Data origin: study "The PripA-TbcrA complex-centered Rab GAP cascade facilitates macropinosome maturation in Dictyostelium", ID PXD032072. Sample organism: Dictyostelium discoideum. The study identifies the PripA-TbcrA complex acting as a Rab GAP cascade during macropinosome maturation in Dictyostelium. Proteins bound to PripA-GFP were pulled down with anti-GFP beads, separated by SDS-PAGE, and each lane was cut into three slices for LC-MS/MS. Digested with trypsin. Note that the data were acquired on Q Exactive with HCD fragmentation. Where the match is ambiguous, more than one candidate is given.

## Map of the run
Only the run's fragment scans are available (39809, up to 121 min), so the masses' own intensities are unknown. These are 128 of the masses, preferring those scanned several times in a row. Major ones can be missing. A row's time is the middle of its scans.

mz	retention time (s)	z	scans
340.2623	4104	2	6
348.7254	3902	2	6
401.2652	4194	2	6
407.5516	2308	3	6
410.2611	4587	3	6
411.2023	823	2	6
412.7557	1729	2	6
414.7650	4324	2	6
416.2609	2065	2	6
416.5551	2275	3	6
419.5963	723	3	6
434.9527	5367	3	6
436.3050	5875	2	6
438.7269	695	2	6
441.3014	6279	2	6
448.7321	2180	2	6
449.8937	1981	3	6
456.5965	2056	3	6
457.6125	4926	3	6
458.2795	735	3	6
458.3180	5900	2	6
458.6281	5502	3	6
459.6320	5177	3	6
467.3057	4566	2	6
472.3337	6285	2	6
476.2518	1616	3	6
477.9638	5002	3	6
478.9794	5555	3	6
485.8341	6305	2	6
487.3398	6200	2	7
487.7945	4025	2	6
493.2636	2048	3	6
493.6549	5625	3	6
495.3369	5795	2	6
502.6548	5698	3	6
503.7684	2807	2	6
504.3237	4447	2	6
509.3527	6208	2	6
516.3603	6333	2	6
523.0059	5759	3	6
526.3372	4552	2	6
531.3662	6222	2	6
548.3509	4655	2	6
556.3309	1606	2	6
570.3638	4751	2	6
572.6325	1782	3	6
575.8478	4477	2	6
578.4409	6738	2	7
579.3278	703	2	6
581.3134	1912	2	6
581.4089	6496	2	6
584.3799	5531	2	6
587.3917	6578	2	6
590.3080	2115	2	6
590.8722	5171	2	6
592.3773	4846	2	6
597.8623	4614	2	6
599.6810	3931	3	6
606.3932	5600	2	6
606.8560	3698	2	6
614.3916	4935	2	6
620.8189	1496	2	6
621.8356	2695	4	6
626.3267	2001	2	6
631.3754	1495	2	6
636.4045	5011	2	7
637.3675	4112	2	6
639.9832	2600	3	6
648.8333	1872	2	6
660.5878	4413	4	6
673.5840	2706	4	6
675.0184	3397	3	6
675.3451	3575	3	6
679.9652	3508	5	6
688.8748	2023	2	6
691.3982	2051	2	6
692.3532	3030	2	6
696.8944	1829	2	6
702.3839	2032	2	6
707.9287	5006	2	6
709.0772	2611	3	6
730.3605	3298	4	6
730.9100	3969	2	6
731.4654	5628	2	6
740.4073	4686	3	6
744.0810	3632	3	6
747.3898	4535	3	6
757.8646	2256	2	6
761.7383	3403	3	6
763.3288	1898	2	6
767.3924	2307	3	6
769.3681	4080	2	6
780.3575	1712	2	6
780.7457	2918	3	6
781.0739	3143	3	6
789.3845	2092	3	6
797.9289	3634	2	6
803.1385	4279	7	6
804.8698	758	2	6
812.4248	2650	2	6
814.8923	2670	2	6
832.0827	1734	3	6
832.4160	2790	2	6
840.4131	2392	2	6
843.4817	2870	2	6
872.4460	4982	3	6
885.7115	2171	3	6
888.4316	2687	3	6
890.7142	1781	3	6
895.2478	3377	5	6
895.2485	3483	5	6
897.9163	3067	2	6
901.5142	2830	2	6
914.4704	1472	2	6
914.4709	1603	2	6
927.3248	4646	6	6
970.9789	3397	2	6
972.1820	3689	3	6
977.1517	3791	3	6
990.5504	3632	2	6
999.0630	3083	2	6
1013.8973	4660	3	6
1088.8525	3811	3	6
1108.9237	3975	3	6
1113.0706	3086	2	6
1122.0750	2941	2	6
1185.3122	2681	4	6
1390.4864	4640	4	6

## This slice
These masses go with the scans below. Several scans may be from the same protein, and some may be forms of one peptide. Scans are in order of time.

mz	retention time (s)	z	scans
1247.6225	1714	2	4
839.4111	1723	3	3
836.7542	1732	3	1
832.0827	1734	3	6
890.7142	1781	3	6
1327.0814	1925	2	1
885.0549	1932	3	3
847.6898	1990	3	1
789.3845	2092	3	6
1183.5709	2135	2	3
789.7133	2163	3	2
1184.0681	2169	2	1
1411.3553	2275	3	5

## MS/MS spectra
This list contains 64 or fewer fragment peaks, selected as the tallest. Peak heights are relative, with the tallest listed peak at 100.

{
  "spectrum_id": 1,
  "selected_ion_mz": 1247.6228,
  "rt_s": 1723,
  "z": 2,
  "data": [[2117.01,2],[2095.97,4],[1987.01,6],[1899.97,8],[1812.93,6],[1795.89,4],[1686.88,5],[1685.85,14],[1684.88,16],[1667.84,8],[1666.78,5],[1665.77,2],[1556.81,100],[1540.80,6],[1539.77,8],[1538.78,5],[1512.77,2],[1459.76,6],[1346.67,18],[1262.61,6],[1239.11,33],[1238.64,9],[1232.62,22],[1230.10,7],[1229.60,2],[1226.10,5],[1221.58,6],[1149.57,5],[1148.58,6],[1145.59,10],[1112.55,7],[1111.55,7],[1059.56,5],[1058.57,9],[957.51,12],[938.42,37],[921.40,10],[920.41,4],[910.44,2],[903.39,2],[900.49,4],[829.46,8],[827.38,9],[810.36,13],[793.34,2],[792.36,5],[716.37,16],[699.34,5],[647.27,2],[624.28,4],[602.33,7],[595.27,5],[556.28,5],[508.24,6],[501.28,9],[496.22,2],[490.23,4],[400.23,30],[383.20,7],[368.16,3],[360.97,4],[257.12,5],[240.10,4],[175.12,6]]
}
Labelled peaks:
y1 +R	175.12
y3 +PQ	400.23
y4 +T	501.28
y5 +T	602.33
y6 +N	716.37
y7 +I	829.46
y8 +A	900.49
y9 +G	957.51
y10 +T	1058.57
y11 +S	1145.59
y12 +S	1232.62
y13 +N	1346.67
y14 +L	1459.76
y15 +P	1556.81
y16 +Q	1684.88
y17 +Q	1812.93
y18 +S	1899.97
y19 +S	1987.01
b4	508.24
b5 +S	595.27
b7 +SQ	810.36
b8 +Q	938.42
b11 +PLN	1262.61
b16	1665.77
y3-NH3	383.20
y6-NH3	699.34
y15-H2O	1538.78
y15-NH3	1539.77
y16-NH3	1667.84
y17-NH3	1795.89
b4-H2O	490.23
b7-H2O	792.36
b7-NH3	793.34
b8-H2O	920.41
b8-NH3	921.40
a8	910.44
parent-NH3^2	1239.11
int(QQ)	257.12
Peptide: KYSESSQQPLNSSTGAINTTPQR 99%
Source protein: PH domain-containing protein DDB_G0275795 (DDB_G0275795, Q1ZXL0)

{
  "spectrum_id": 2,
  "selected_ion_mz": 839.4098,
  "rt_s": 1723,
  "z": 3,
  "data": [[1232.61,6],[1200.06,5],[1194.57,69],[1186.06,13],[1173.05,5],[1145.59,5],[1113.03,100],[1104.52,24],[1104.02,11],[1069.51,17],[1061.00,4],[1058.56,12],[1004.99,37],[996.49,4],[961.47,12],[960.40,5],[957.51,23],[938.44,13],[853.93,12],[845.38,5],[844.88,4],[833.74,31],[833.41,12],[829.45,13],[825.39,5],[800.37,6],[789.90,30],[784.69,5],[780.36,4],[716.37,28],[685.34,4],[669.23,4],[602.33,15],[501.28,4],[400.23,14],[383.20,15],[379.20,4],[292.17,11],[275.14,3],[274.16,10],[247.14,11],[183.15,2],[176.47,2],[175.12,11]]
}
Labelled peaks: nothing assigned
Peptide: none found

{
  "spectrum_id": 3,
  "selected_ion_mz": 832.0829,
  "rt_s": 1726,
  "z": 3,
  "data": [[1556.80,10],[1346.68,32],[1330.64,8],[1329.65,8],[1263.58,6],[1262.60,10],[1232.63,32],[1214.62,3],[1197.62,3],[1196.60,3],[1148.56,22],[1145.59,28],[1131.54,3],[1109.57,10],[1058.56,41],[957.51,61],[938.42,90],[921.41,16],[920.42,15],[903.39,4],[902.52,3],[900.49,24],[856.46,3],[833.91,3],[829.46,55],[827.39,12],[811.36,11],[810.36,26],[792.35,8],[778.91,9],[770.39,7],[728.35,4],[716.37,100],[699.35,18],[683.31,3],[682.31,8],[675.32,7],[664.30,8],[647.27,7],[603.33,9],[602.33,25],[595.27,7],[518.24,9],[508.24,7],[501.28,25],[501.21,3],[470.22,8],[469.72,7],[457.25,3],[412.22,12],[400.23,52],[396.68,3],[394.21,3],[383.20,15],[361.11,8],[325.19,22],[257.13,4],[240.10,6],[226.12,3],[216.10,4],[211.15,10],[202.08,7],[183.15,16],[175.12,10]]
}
The same neutral mass as scan 1, at another charge and at about the same time. Shared peaks include scan 1's y7, y8, y9, y10, y11, y12, y13 and y15.
Labelled peaks:
y1 +R	175.12
y3 +PQ	400.23
y4 +T	501.28
y5 +T	602.33
y6 +N	716.37
y7 +I	829.46
y8 +A	900.49
y9 +G	957.51
y10 +T	1058.56
y11 +S	1145.59
y12 +S	1232.63
y13 +N	1346.68
y15 +PL	1556.80
y15^2	778.91
b4	508.24
b5 +S	595.27
b6 +S	682.31
b7 +Q	810.36
b8 +Q	938.42
b8^2	469.72
b9^2 +P	518.24
b10 +L	1148.56
b11 +N	1262.60
b12^2 +S	675.32
y3-NH3	383.20
y6-NH3	699.35
y12-H2O	1214.62
y13-NH3	1329.65
y15-NH3^2	770.39
b6-H2O	664.30
b7-H2O	792.35
b7-H2O^2	396.68
b8-H2O	920.42
b8-NH3	921.41
b10-NH3	1131.54
int(PL-CO)	183.15
int(NS)	202.08
int(PL)	211.15
int(SQ)	216.10
int(QP)	226.12
int(QQ)	257.13
int(PLN)	325.19
int(PLNS)	412.22
b8^2 13C	470.22
Peptide: KYSESSQQPLNSSTGAINTTPQR 99%
Source protein: PH domain-containing protein DDB_G0275795 (DDB_G0275795, Q1ZXL0)

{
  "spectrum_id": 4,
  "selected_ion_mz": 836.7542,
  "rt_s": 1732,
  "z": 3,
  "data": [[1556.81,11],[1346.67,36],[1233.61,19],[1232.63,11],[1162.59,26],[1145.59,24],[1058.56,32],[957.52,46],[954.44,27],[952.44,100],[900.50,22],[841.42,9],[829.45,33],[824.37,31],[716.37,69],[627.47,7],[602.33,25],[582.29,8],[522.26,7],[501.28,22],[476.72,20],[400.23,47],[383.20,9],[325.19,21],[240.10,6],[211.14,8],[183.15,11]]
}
Compared with scan 1, the neutral mass is about 14.01 Da heavier. Shared peaks include that scan's y7, y8, y9, y10, y11, y12, y13 and y15. Shifted by that mass: scan 1's b4 to 522.26, b7 to 824.37, b8 to 952.44.
Labelled peaks:
y3 +PQR	400.23
y4 +T	501.28
y5 +T	602.33
y6 +N	716.37
y7 +I	829.45
y8 +A	900.50
y9 +G	957.52
y10 +T	1058.56
y11 +S	1145.59
y12 +S	1232.63
y13 +N	1346.67
y15 +PL	1556.81
b4	522.26
b7 +SSQ	824.37
b8 +Q	952.44
b8^2	476.72
b10 +PL	1162.59
y3-NH3	383.20
int(PL-CO)	183.15
int(PL)	211.14
int(PLN)	325.19
Peptide: KYSE(me)SSQQPLNSSTGAINTTPQR 75%; or K(me)YSESSQQPLNSSTGAINTTPQR 15%
The peaks do not settle the modification site.
Source protein: PH domain-containing protein DDB_G0275795 (DDB_G0275795, Q1ZXL0)

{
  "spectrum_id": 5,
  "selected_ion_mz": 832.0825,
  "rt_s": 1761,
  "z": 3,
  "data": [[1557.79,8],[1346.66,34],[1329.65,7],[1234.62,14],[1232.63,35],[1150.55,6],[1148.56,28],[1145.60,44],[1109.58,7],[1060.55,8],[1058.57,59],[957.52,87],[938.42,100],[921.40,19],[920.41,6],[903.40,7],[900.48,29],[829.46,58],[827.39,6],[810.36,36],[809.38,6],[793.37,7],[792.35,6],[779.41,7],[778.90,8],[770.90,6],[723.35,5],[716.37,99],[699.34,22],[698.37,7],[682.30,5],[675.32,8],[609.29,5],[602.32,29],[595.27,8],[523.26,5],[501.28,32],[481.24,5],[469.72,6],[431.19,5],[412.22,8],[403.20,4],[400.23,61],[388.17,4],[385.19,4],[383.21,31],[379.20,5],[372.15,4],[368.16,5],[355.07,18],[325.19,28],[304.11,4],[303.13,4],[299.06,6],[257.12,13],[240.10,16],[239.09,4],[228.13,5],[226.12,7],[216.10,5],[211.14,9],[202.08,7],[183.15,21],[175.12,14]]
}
Same precursor as scan 3. The peaks in common include scan 3's y7, y8, y9, y10, y11, y12, y13 and y15^2.
Labelled peaks:
y1 +R	175.12
y3 +PQ	400.23
y4 +T	501.28
y5 +T	602.32
y6 +N	716.37
y7 +I	829.46
y8 +A	900.48
y9 +G	957.52
y10 +T	1058.57
y11 +S	1145.60
y12 +S	1232.63
y13 +N	1346.66
y15^2 +PL	778.90
b3 +KYS	379.20
b5 +ES	595.27
b6 +S	682.30
b7 +Q	810.36
b8 +Q	938.42
b8^2	469.72
b10 +PL	1148.56
b12^2 +NS	675.32
y3-NH3	383.21
y6-H2O	698.37
y6-NH3	699.34
y13-NH3	1329.65
b7-H2O	792.35
b8-H2O	920.41
b8-NH3	921.40
int(PL-CO)	183.15
int(NS)	202.08
int(PL)	211.14
int(SQ)	216.10
int(QP)	226.12
int(LN)	228.13
int(QQ)	257.12
int(SSQ)	303.13
int(SES)	304.11
int(PLN)	325.19
int(PLNS)	412.22
int(SSQQ)	431.19
Peptide: KYSESSQQPLNSSTGAINTTPQR 99%
Source protein: PH domain-containing protein DDB_G0275795 (DDB_G0275795, Q1ZXL0)

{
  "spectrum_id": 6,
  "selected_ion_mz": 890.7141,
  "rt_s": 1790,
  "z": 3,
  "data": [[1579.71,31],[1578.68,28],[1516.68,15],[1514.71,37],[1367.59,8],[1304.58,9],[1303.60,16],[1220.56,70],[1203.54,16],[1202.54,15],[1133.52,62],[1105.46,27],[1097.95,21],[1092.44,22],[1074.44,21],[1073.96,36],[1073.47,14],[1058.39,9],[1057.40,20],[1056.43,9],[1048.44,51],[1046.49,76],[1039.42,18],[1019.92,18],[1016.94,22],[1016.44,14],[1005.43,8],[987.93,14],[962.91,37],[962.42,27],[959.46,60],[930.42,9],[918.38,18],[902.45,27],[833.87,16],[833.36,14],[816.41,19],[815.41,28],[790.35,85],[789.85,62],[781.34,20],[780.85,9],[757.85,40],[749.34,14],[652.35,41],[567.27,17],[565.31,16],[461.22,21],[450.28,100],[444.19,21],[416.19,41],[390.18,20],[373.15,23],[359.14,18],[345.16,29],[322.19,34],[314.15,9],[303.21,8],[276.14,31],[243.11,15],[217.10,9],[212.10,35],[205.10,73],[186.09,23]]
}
Labelled peaks:
y2 +RK	303.21
y3 +F	450.28
y4 +D	565.31
y5 +S	652.35
y6 +Y	815.41
y7 +S	902.45
y8 +G	959.46
y9 +S	1046.49
y10 +S	1133.52
y10^2	567.27
y11 +S	1220.56
y12 +M(ox)	1367.59
y14 +PN	1578.68
y14^2	789.85
y15^2 +S	833.36
y18^2 +GNS	962.42
y19^2 +N(deam)	1019.92
y20^2 +G	1048.44
y21^2 +N	1105.46
b2 +FG	205.10
b3 +A	276.14
b4 +N	390.18
b5 +A	461.22
b10	918.38
b12 +SS	1092.44
y11-H2O	1202.54
y11-NH3	1203.54
y12-CH4SO	1303.60
y14-CH4SO^2	757.85
y14-H2O^2	780.85
y14-NH3^2	781.34
y19-CH4SO^2	987.93
y20-CH4SO^2	1016.44
y20-H2O^2	1039.42
y21-CH4SO^2	1073.47
b4-NH3	373.15
b5-NH3	444.19
b12-H2O	1074.44
int(AN)	186.09
int(PN)	212.10
int(GAN)	243.11
int(GANA)	314.15
int(PNM(ox))	359.14
y14^2 13C	790.35
y15^2 13C	833.87
y20-CH4SO^2 13C	1016.94
Peptide: FGANANGN(deam)GNSSPNM(ox)SSSGSYSDFRK 60%; or FGANANGNGN(deam)SSPNM(ox)SSSGSYSDFRK 35%
The peaks do not settle the modification site.
Source protein: PH domain-containing protein DDB_G0275795 (DDB_G0275795, Q1ZXL0)

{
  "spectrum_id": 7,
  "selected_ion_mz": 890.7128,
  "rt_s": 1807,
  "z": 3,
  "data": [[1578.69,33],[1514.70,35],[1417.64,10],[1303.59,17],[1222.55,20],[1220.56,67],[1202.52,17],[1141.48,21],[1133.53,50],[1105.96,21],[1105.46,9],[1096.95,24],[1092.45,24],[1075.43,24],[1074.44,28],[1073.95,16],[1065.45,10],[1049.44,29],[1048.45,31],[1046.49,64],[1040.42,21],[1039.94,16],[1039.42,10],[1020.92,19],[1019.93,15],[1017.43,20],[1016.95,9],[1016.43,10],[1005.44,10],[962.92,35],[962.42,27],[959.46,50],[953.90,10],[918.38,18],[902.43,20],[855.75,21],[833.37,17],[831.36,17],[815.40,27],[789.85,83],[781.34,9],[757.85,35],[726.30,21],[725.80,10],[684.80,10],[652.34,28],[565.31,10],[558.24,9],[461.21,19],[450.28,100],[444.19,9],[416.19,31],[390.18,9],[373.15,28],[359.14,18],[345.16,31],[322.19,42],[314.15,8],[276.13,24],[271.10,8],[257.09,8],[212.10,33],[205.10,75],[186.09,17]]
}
Labelled peaks:
y3 +FRK	450.28
y4 +D	565.31
y5 +S	652.34
y6 +Y	815.40
y7 +S	902.43
y8 +G	959.46
y9 +S	1046.49
y10 +S	1133.53
y11 +S	1220.56
y14 +PNM(ox)	1578.69
y14^2	789.85
y15^2 +S	833.37
y18^2 +GNS	962.42
y19^2 +N(deam)	1019.93
y21^2 +NG	1105.46
b2 +FG	205.10
b3 +A	276.13
b4 +N	390.18
b5 +A	461.21
b10	918.38
y12-CH4SO	1303.59
y13-CH4SO	1417.64
y14-CH4SO	1514.70
y14-CH4SO^2	757.85
y14-NH3^2	781.34
y18-NH3^2	953.90
y20-NH3^2	1039.94
y21-NH3^2	1096.95
b4-NH3	373.15
b5-NH3	444.19
b6-NH3	558.24
int(AN)	186.09
int(PN)	212.10
int(GANA)	314.15
int(PNM(ox))	359.14
y18^2 13C	962.92
y21^2 13C	1105.96
Peptide: FGANANGN(deam)GNSSPNM(ox)SSSGSYSDFRK 90%; or FGANANGNGN(deam)SSPNM(ox)SSSGSYSDFRK 5%
The peaks do not settle the modification site.
Source protein: PH domain-containing protein DDB_G0275795 (DDB_G0275795, Q1ZXL0)

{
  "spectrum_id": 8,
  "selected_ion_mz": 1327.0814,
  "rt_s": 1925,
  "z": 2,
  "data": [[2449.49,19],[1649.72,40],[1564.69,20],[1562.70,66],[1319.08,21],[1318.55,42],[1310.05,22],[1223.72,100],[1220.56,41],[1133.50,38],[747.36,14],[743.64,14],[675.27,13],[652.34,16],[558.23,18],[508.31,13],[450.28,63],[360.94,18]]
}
Compared with scan 7, the neutral mass is about 16.97 Da lighter. Shared peaks include scan 7's y3, y5 and y11.
Labelled peaks:
y3 +FRK	450.28
y5 +SD	652.34
y11	1220.56
y14 +PNM	1562.70
y15 +S	1649.72
b6-NH3	558.23
parent-NH3^2	1318.55
Peptide: FGANANGNGNSSPNMSSSGSYSDFRK 60%
Source protein: PH domain-containing protein DDB_G0275795 (DDB_G0275795, Q1ZXL0), if the peptide is right

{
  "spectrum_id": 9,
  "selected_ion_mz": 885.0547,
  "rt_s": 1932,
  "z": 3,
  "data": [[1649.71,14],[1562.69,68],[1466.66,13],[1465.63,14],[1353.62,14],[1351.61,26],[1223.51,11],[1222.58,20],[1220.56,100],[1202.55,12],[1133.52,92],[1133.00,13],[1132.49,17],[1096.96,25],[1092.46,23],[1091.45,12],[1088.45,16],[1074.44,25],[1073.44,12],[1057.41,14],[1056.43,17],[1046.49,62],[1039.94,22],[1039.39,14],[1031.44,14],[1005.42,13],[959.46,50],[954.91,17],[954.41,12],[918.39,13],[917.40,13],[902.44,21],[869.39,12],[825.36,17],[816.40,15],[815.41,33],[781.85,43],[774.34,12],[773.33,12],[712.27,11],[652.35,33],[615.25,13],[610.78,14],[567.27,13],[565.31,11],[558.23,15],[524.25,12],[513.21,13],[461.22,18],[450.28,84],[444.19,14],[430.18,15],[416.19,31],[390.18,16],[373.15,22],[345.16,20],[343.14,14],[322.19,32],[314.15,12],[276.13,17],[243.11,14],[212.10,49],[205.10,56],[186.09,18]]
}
Compared with scan 7, the neutral mass is about 16.97 Da lighter. Shared peaks include scan 7's y4, y5, y6, y7, y8, y9, y10 and y11. Shifted by that mass, divided by the ion's charge: scan 7's y21^2 to 1096.96.
Labelled peaks:
y3 +FRK	450.28
y4 +D	565.31
y5 +S	652.35
y6 +Y	815.41
y7 +S	902.44
y8 +G	959.46
y9 +S	1046.49
y10 +S	1133.52
y10^2	567.27
y11 +S	1220.56
y11^2	610.78
y12 +M	1351.61
y13 +N	1465.63
y14 +P	1562.69
y14^2	781.85
y15 +S	1649.71
y15^2	825.36
y18^2 +GNS	954.41
y20^2 +GN	1039.94
y21^2 +N	1096.96
y22^2 +A	1132.49
b2 +FG	205.10
b3 +A	276.13
b4 +N	390.18
b5 +A	461.22
b10	917.40
b12 +SS	1091.45
y11-H2O	1202.55
y14-NH3^2	773.33
y20-NH3^2	1031.44
y21-NH3^2	1088.45
b4-NH3	373.15
b5-NH3	444.19
b6-NH3	558.23
b7-NH3	615.25
b12-H2O	1073.44
b12-NH3	1074.44
int(AN)	186.09
int(PN)	212.10
int(GAN)	243.11
int(GANA)	314.15
int(PNM)	343.14
int(SPNM)	430.18
y18^2 13C	954.91
Peptide: FGANANGNGNSSPNMSSSGSYSDFRK 99%
Source protein: PH domain-containing protein DDB_G0275795 (DDB_G0275795, Q1ZXL0)

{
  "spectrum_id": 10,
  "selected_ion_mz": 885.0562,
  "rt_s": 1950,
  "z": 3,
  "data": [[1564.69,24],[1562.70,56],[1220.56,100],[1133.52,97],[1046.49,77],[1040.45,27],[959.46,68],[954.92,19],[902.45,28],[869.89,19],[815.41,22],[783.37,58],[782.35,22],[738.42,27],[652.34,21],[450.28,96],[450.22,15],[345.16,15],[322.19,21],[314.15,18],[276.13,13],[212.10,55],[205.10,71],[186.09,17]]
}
Same precursor as scan 9 and at about the same time. Shared peaks include that scan's y5, y6, y7, y8, y9, y10, y11 and y14.
Labelled peaks:
y3 +FRK	450.28
y5 +SD	652.34
y6 +Y	815.41
y7 +S	902.45
y8 +G	959.46
y9 +S	1046.49
y10 +S	1133.52
y11 +S	1220.56
y14 +PNM	1562.70
b2 +FG	205.10
b3 +A	276.13
int(AN)	186.09
int(PN)	212.10
int(GANA)	314.15
Peptide: FGANANGNGNSSPNMSSSGSYSDFRK 90%
Source protein: PH domain-containing protein DDB_G0275795 (DDB_G0275795, Q1ZXL0)

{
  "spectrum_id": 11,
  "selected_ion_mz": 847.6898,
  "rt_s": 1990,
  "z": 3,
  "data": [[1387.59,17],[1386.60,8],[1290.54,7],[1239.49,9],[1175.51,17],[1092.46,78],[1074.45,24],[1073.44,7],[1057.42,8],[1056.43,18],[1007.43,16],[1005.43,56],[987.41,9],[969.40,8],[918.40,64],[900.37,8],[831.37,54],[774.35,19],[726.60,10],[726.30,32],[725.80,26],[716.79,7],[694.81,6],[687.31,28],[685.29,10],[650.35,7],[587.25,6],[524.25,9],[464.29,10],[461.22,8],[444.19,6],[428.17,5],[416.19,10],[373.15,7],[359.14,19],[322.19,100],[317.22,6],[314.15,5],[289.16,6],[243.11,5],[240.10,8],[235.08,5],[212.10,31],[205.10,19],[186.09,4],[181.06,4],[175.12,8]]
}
Relative to scan 9, this peptide measures about 112.09 Da lighter. Recurring here: that scan's b2 and b5. Shifted by that mass, divided by the ion's charge: that scan's y12 to 1239.49 (y11 here), y14^2 to 725.80 (y13^2 here).
Labelled peaks:
y1 +R	175.12
y2 +F	322.19
y4 +SD	524.25
y5 +Y	687.31
y6 +S	774.35
y7 +G	831.37
y7^2	416.19
y8 +S	918.40
y9 +S	1005.43
y10 +S	1092.46
y11 +M(ox)	1239.49
y13^2 +PN	725.80
b2 +FG	205.10
b5 +ANA	461.22
y10-H2O	1074.45
y11-CH4SO	1175.51
y13-CH4SO	1386.60
y13-H2O^2	716.79
b4-NH3	373.15
b5-NH3	444.19
b10-NH3	900.37
b11-NH3	987.41
b12-H2O	1073.44
int(AN)	186.09
int(PN)	212.10
int(M(ox)S)	235.08
int(GAN)	243.11
int(GANA)	314.15
int(PNM(ox))	359.14
y13^2 13C	726.30
Peptide: FGANANGNGNSSPNM(ox)SSSGSYSDFR 99%
Source protein: PH domain-containing protein DDB_G0275795 (DDB_G0275795, Q1ZXL0)

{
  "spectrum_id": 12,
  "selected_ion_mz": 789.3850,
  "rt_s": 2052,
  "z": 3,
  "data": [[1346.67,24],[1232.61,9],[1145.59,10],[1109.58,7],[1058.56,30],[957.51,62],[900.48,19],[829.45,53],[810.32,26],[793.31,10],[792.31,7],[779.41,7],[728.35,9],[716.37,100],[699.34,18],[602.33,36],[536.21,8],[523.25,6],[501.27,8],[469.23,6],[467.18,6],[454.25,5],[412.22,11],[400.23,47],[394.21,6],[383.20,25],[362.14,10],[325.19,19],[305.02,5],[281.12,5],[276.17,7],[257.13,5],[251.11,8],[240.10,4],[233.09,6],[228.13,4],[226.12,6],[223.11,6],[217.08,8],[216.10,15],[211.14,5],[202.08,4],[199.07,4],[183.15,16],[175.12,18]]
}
Relative to scan 5, this peptide measures about 128.09 Da lighter. Shared peaks include scan 5's y6, y7, y8, y9, y10, y11, y12 and y13. Shifted by that mass: that scan's b3 to 251.11 (b2 here), b5 to 467.18 (b4 here), b8 to 810.32 (b7 here).
Labelled peaks:
y1 +R	175.12
y3 +PQ	400.23
y4 +T	501.27
y5 +T	602.33
y6 +N	716.37
y7 +I	829.45
y8 +A	900.48
y9 +G	957.51
y10 +T	1058.56
y11 +S	1145.59
y12 +S	1232.61
y13 +N	1346.67
b2 +YS	251.11
b4 +ES	467.18
b7 +SQQ	810.32
y3-NH3	383.20
y6-NH3	699.34
b2-H2O	233.09
b3-H2O	362.14
b5-H2O	536.21
b7-H2O	792.31
b7-NH3	793.31
a2	223.11
int(PL-CO)	183.15
int(SE-H2O)	199.07
int(NS)	202.08
int(PL)	211.14
int(SQ)	216.10
int(SE)	217.08
int(QP)	226.12
int(LN)	228.13
int(QQ)	257.13
int(PLN)	325.19
int(PLNS)	412.22
Peptide: YSESSQQPLNSSTGAINTTPQR 99%
Source protein: PH domain-containing protein DDB_G0275795 (DDB_G0275795, Q1ZXL0)

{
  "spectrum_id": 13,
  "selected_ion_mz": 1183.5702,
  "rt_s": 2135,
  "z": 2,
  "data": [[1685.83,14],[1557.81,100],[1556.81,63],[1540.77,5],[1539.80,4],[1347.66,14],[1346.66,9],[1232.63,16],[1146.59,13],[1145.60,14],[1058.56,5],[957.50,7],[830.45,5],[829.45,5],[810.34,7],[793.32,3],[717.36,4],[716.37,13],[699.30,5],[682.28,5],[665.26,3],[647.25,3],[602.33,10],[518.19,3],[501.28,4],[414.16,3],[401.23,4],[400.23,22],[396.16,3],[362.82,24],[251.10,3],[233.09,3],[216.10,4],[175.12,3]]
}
Same neutral mass as scan 12, at another charge. Shared peaks include that scan's y5, y6, y7, y9, y10, y11, y12 and y13.
Labelled peaks:
y1 +R	175.12
y3 +PQ	400.23
y4 +T	501.28
y5 +T	602.33
y6 +N	716.37
y7 +I	829.45
y9 +GA	957.50
y10 +T	1058.56
y11 +S	1145.60
y12 +S	1232.63
y13 +N	1346.66
y15 +PL	1556.81
b2 +YS	251.10
b6	682.28
b7 +Q	810.34
y15-NH3	1539.80
b2-H2O	233.09
b7-NH3	793.32
int(SQ)	216.10
y13 13C	1347.66
y15 13C	1557.81
Peptide: YSESSQQPLNSSTGAINTTPQR 99%
Source protein: PH domain-containing protein DDB_G0275795 (DDB_G0275795, Q1ZXL0)

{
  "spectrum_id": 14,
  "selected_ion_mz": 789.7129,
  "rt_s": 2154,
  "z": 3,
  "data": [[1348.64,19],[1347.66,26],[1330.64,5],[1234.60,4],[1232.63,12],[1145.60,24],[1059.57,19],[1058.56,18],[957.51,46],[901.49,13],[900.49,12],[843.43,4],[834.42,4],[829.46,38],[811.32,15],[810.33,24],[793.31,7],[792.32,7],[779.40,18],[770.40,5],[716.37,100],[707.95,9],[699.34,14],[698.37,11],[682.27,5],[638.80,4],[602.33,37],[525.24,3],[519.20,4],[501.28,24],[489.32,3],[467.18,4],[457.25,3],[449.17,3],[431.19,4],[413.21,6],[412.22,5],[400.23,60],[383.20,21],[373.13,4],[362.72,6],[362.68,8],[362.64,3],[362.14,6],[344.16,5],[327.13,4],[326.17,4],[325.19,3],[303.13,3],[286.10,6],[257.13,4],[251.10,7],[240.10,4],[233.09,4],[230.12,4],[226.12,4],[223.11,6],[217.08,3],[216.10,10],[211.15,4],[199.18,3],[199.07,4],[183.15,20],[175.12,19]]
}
Relative to scan 12, this peptide measures about 0.98 Da heavier. Shared peaks include that scan's y5, y6, y7, y8, y9, y10, y11 and y12. Shifted by that mass: scan 12's y13 to 1347.66.
Labelled peaks:
y1 +R	175.12
y3 +PQ	400.23
y4 +T	501.28
y5 +T	602.33
y6 +N	716.37
y7 +I	829.46
y8 +A	900.49
y9 +G	957.51
y10 +T	1058.56
y11 +S	1145.60
y12 +S	1232.63
y13 +N(deam)	1347.66
y15^2 +PL	779.40
y16^2 +Q	843.43
b2 +YS	251.10
b4 +ES	467.18
b6 +SQ	682.27
b7 +Q	810.33
y3-NH3	383.20
y6-H2O	698.37
y6-NH3	699.34
y13-NH3	1330.64
y15-H2O^2	770.40
y16-H2O^2	834.42
b2-H2O	233.09
b3-H2O	362.14
b4-H2O	449.17
b7-H2O	792.32
b7-NH3	793.31
a2	223.11
int(PL-CO)	183.15
int(SE-H2O)	199.07
int(PL)	211.15
int(SQ)	216.10
int(SE)	217.08
int(QP)	226.12
int(TGA)	230.12
int(QQ)	257.13
int(SSQ)	303.13
int(PLN(deam))	326.17
int(SQQ)	344.16
int(PLN(deam)S)	413.21
int(SSQQ)	431.19
y8 13C	901.49
y10 13C	1059.57
Peptide: YSESSQQPLN(deam)SSTGAINTTPQR 99%
Source protein: PH domain-containing protein DDB_G0275795 (DDB_G0275795, Q1ZXL0)

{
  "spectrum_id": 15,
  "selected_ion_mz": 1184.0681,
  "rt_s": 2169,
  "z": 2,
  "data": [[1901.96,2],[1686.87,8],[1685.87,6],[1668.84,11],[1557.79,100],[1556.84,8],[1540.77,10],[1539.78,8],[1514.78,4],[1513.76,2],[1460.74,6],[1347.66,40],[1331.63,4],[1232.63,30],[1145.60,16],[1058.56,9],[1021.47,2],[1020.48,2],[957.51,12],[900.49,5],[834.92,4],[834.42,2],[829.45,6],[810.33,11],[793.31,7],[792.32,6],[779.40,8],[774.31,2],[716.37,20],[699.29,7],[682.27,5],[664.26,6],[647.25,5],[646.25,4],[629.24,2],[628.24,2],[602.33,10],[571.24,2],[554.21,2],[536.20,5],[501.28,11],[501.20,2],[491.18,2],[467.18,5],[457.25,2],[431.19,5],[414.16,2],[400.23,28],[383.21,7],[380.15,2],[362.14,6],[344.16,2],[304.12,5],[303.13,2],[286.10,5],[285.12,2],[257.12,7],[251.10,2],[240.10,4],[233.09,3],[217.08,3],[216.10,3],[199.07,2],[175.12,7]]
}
Same neutral mass as scan 14, in a different charge state and at about the same time. Shared peaks include scan 14's y7, y8, y9, y10, y11, y12, y13 and y15^2.
Labelled peaks:
y1 +R	175.12
y3 +PQ	400.23
y4 +T	501.28
y5 +T	602.33
y6 +N	716.37
y7 +I	829.45
y8 +A	900.49
y9 +G	957.51
y10 +T	1058.56
y11 +S	1145.60
y12 +S	1232.63
y13 +N(deam)	1347.66
y14 +L	1460.74
y15 +P	1557.79
y15^2	779.40
y16 +Q	1685.87
b2 +YS	251.10
b3 +E	380.15
b4 +S	467.18
b5 +S	554.21
b6 +Q	682.27
b7 +Q	810.33
b9 +PL	1020.48
y3-NH3	383.21
y15-H2O	1539.78
y15-NH3	1540.77
y16-NH3	1668.84
y16-H2O^2	834.42
y16-NH3^2	834.92
b2-H2O	233.09
b3-H2O	362.14
b5-H2O	536.20
b6-H2O	664.26
b7-H2O	792.32
b7-NH3	793.31
int(SE-H2O)	199.07
int(SQ)	216.10
int(SE)	217.08
int(QQ)	257.12
int(SSQ-H2O)	285.12
int(SES-H2O)	286.10
int(SSQ)	303.13
int(SES)	304.12
int(SQQ)	344.16
int(SSQQ)	431.19
y16 13C	1686.87
Peptide: YSESSQQPLN(deam)SSTGAINTTPQR 99%
Source protein: PH domain-containing protein DDB_G0275795 (DDB_G0275795, Q1ZXL0)

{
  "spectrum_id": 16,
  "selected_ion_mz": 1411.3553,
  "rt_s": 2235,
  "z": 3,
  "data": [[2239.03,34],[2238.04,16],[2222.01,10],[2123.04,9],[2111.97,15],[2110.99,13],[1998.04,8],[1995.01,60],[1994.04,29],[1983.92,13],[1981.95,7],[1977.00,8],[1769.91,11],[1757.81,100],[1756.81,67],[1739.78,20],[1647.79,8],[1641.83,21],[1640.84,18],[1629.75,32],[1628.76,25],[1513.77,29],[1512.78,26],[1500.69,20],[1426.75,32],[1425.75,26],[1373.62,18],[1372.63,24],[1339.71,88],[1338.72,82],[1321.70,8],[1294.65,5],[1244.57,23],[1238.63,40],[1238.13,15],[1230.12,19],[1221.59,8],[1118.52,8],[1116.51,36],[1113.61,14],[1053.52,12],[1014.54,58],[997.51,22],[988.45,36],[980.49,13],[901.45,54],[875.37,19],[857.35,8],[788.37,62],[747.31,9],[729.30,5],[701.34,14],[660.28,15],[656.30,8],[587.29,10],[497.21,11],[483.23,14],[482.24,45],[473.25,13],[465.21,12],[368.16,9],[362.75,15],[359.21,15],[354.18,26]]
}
Labelled peaks:
y3 +SPR	359.21
y4 +N	473.25
y5 +N	587.29
y6 +N	701.34
y7 +S	788.37
y8 +I	901.45
y9 +I	1014.54
y10 +V	1113.61
y12 +PQ	1338.72
y13 +S	1425.75
y14 +S	1512.78
y15 +Q(deam)	1641.83
y18 +PQQ	1995.01
y19 +Q	2123.04
y22^2 +PQQ	1238.63
b5	497.21
b6 +Y	660.28
b7 +S	747.31
b8 +Q	875.37
b9 +L	988.45
b10 +Q	1116.51
b11 +Q	1244.57
b12 +Q	1372.63
b13 +Q	1500.69
b14 +Q	1628.76
b15 +Q	1756.81
b19	2238.04
y9-NH3	997.51
y12-NH3	1321.70
y18-H2O	1977.00
y19-NH3^2	1053.52
b7-H2O	729.30
b15-NH3	1739.78
int(QQP)	354.18
int(QQQP)	482.24
y12 13C	1339.71
y13 13C	1426.75
y14 13C	1513.77
b15 13C	1757.81
b19 13C	2239.03
Peptide: HGSTNYSQLQQQQQQPQQQPQQQ(deam)SSPQVIISNNNSPR 25%; or HGSTNYSQLQQQQQQPQQQPQQ(deam)QSSPQVIISNNNSPR 20%; or HGSTNYSQLQQQQQQPQQQPQQQSSPQVIISNNNSPR picked at isotope +1 20%; or HGSTNYSQLQQQQQQPQQQPQ(deam)QQSSPQVIISNNNSPR 5%
Source protein: PH domain-containing protein DDB_G0275795 (DDB_G0275795, Q1ZXL0), if the peptide is right

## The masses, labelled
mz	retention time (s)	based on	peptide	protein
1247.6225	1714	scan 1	KYSESSQQPLNSSTGAINTTPQR	DDB_G0275795
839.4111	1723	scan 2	unassigned	-
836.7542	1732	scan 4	KYSE(me)SSQQPLNSSTGAINTTPQR (site uncertain)	DDB_G0275795
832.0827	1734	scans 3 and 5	KYSESSQQPLNSSTGAINTTPQR	DDB_G0275795
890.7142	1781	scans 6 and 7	FGANANGN(deam)GNSSPNM(ox)SSSGSYSDFRK (site uncertain)	DDB_G0275795
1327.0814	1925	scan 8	FGANANGNGNSSPNMSSSGSYSDFRK (uncertain)	DDB_G0275795, if the peptide is right
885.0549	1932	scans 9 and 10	FGANANGNGNSSPNMSSSGSYSDFRK	DDB_G0275795
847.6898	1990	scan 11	FGANANGNGNSSPNM(ox)SSSGSYSDFR	DDB_G0275795
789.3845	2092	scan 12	YSESSQQPLNSSTGAINTTPQR	DDB_G0275795
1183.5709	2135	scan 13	YSESSQQPLNSSTGAINTTPQR	DDB_G0275795
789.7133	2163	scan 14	YSESSQQPLN(deam)SSTGAINTTPQR	DDB_G0275795
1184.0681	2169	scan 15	YSESSQQPLN(deam)SSTGAINTTPQR	DDB_G0275795
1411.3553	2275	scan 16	HGSTNYSQLQQQQQQPQQQPQQQ(deam)SSPQVIISNNNSPR (only a guess)	DDB_G0275795, if the peptide is right

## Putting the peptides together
- Scans 1, 3, 4, 5, 6, 7, 9, 10, 11, 12, 13, 14 and 15: 4 peptides of PH domain-containing protein DDB_G0275795 (DDB_G0275795, Q1ZXL0). These scans cover residues 227-274 of its 808 residues. Scans 8 and 16 may belong here too.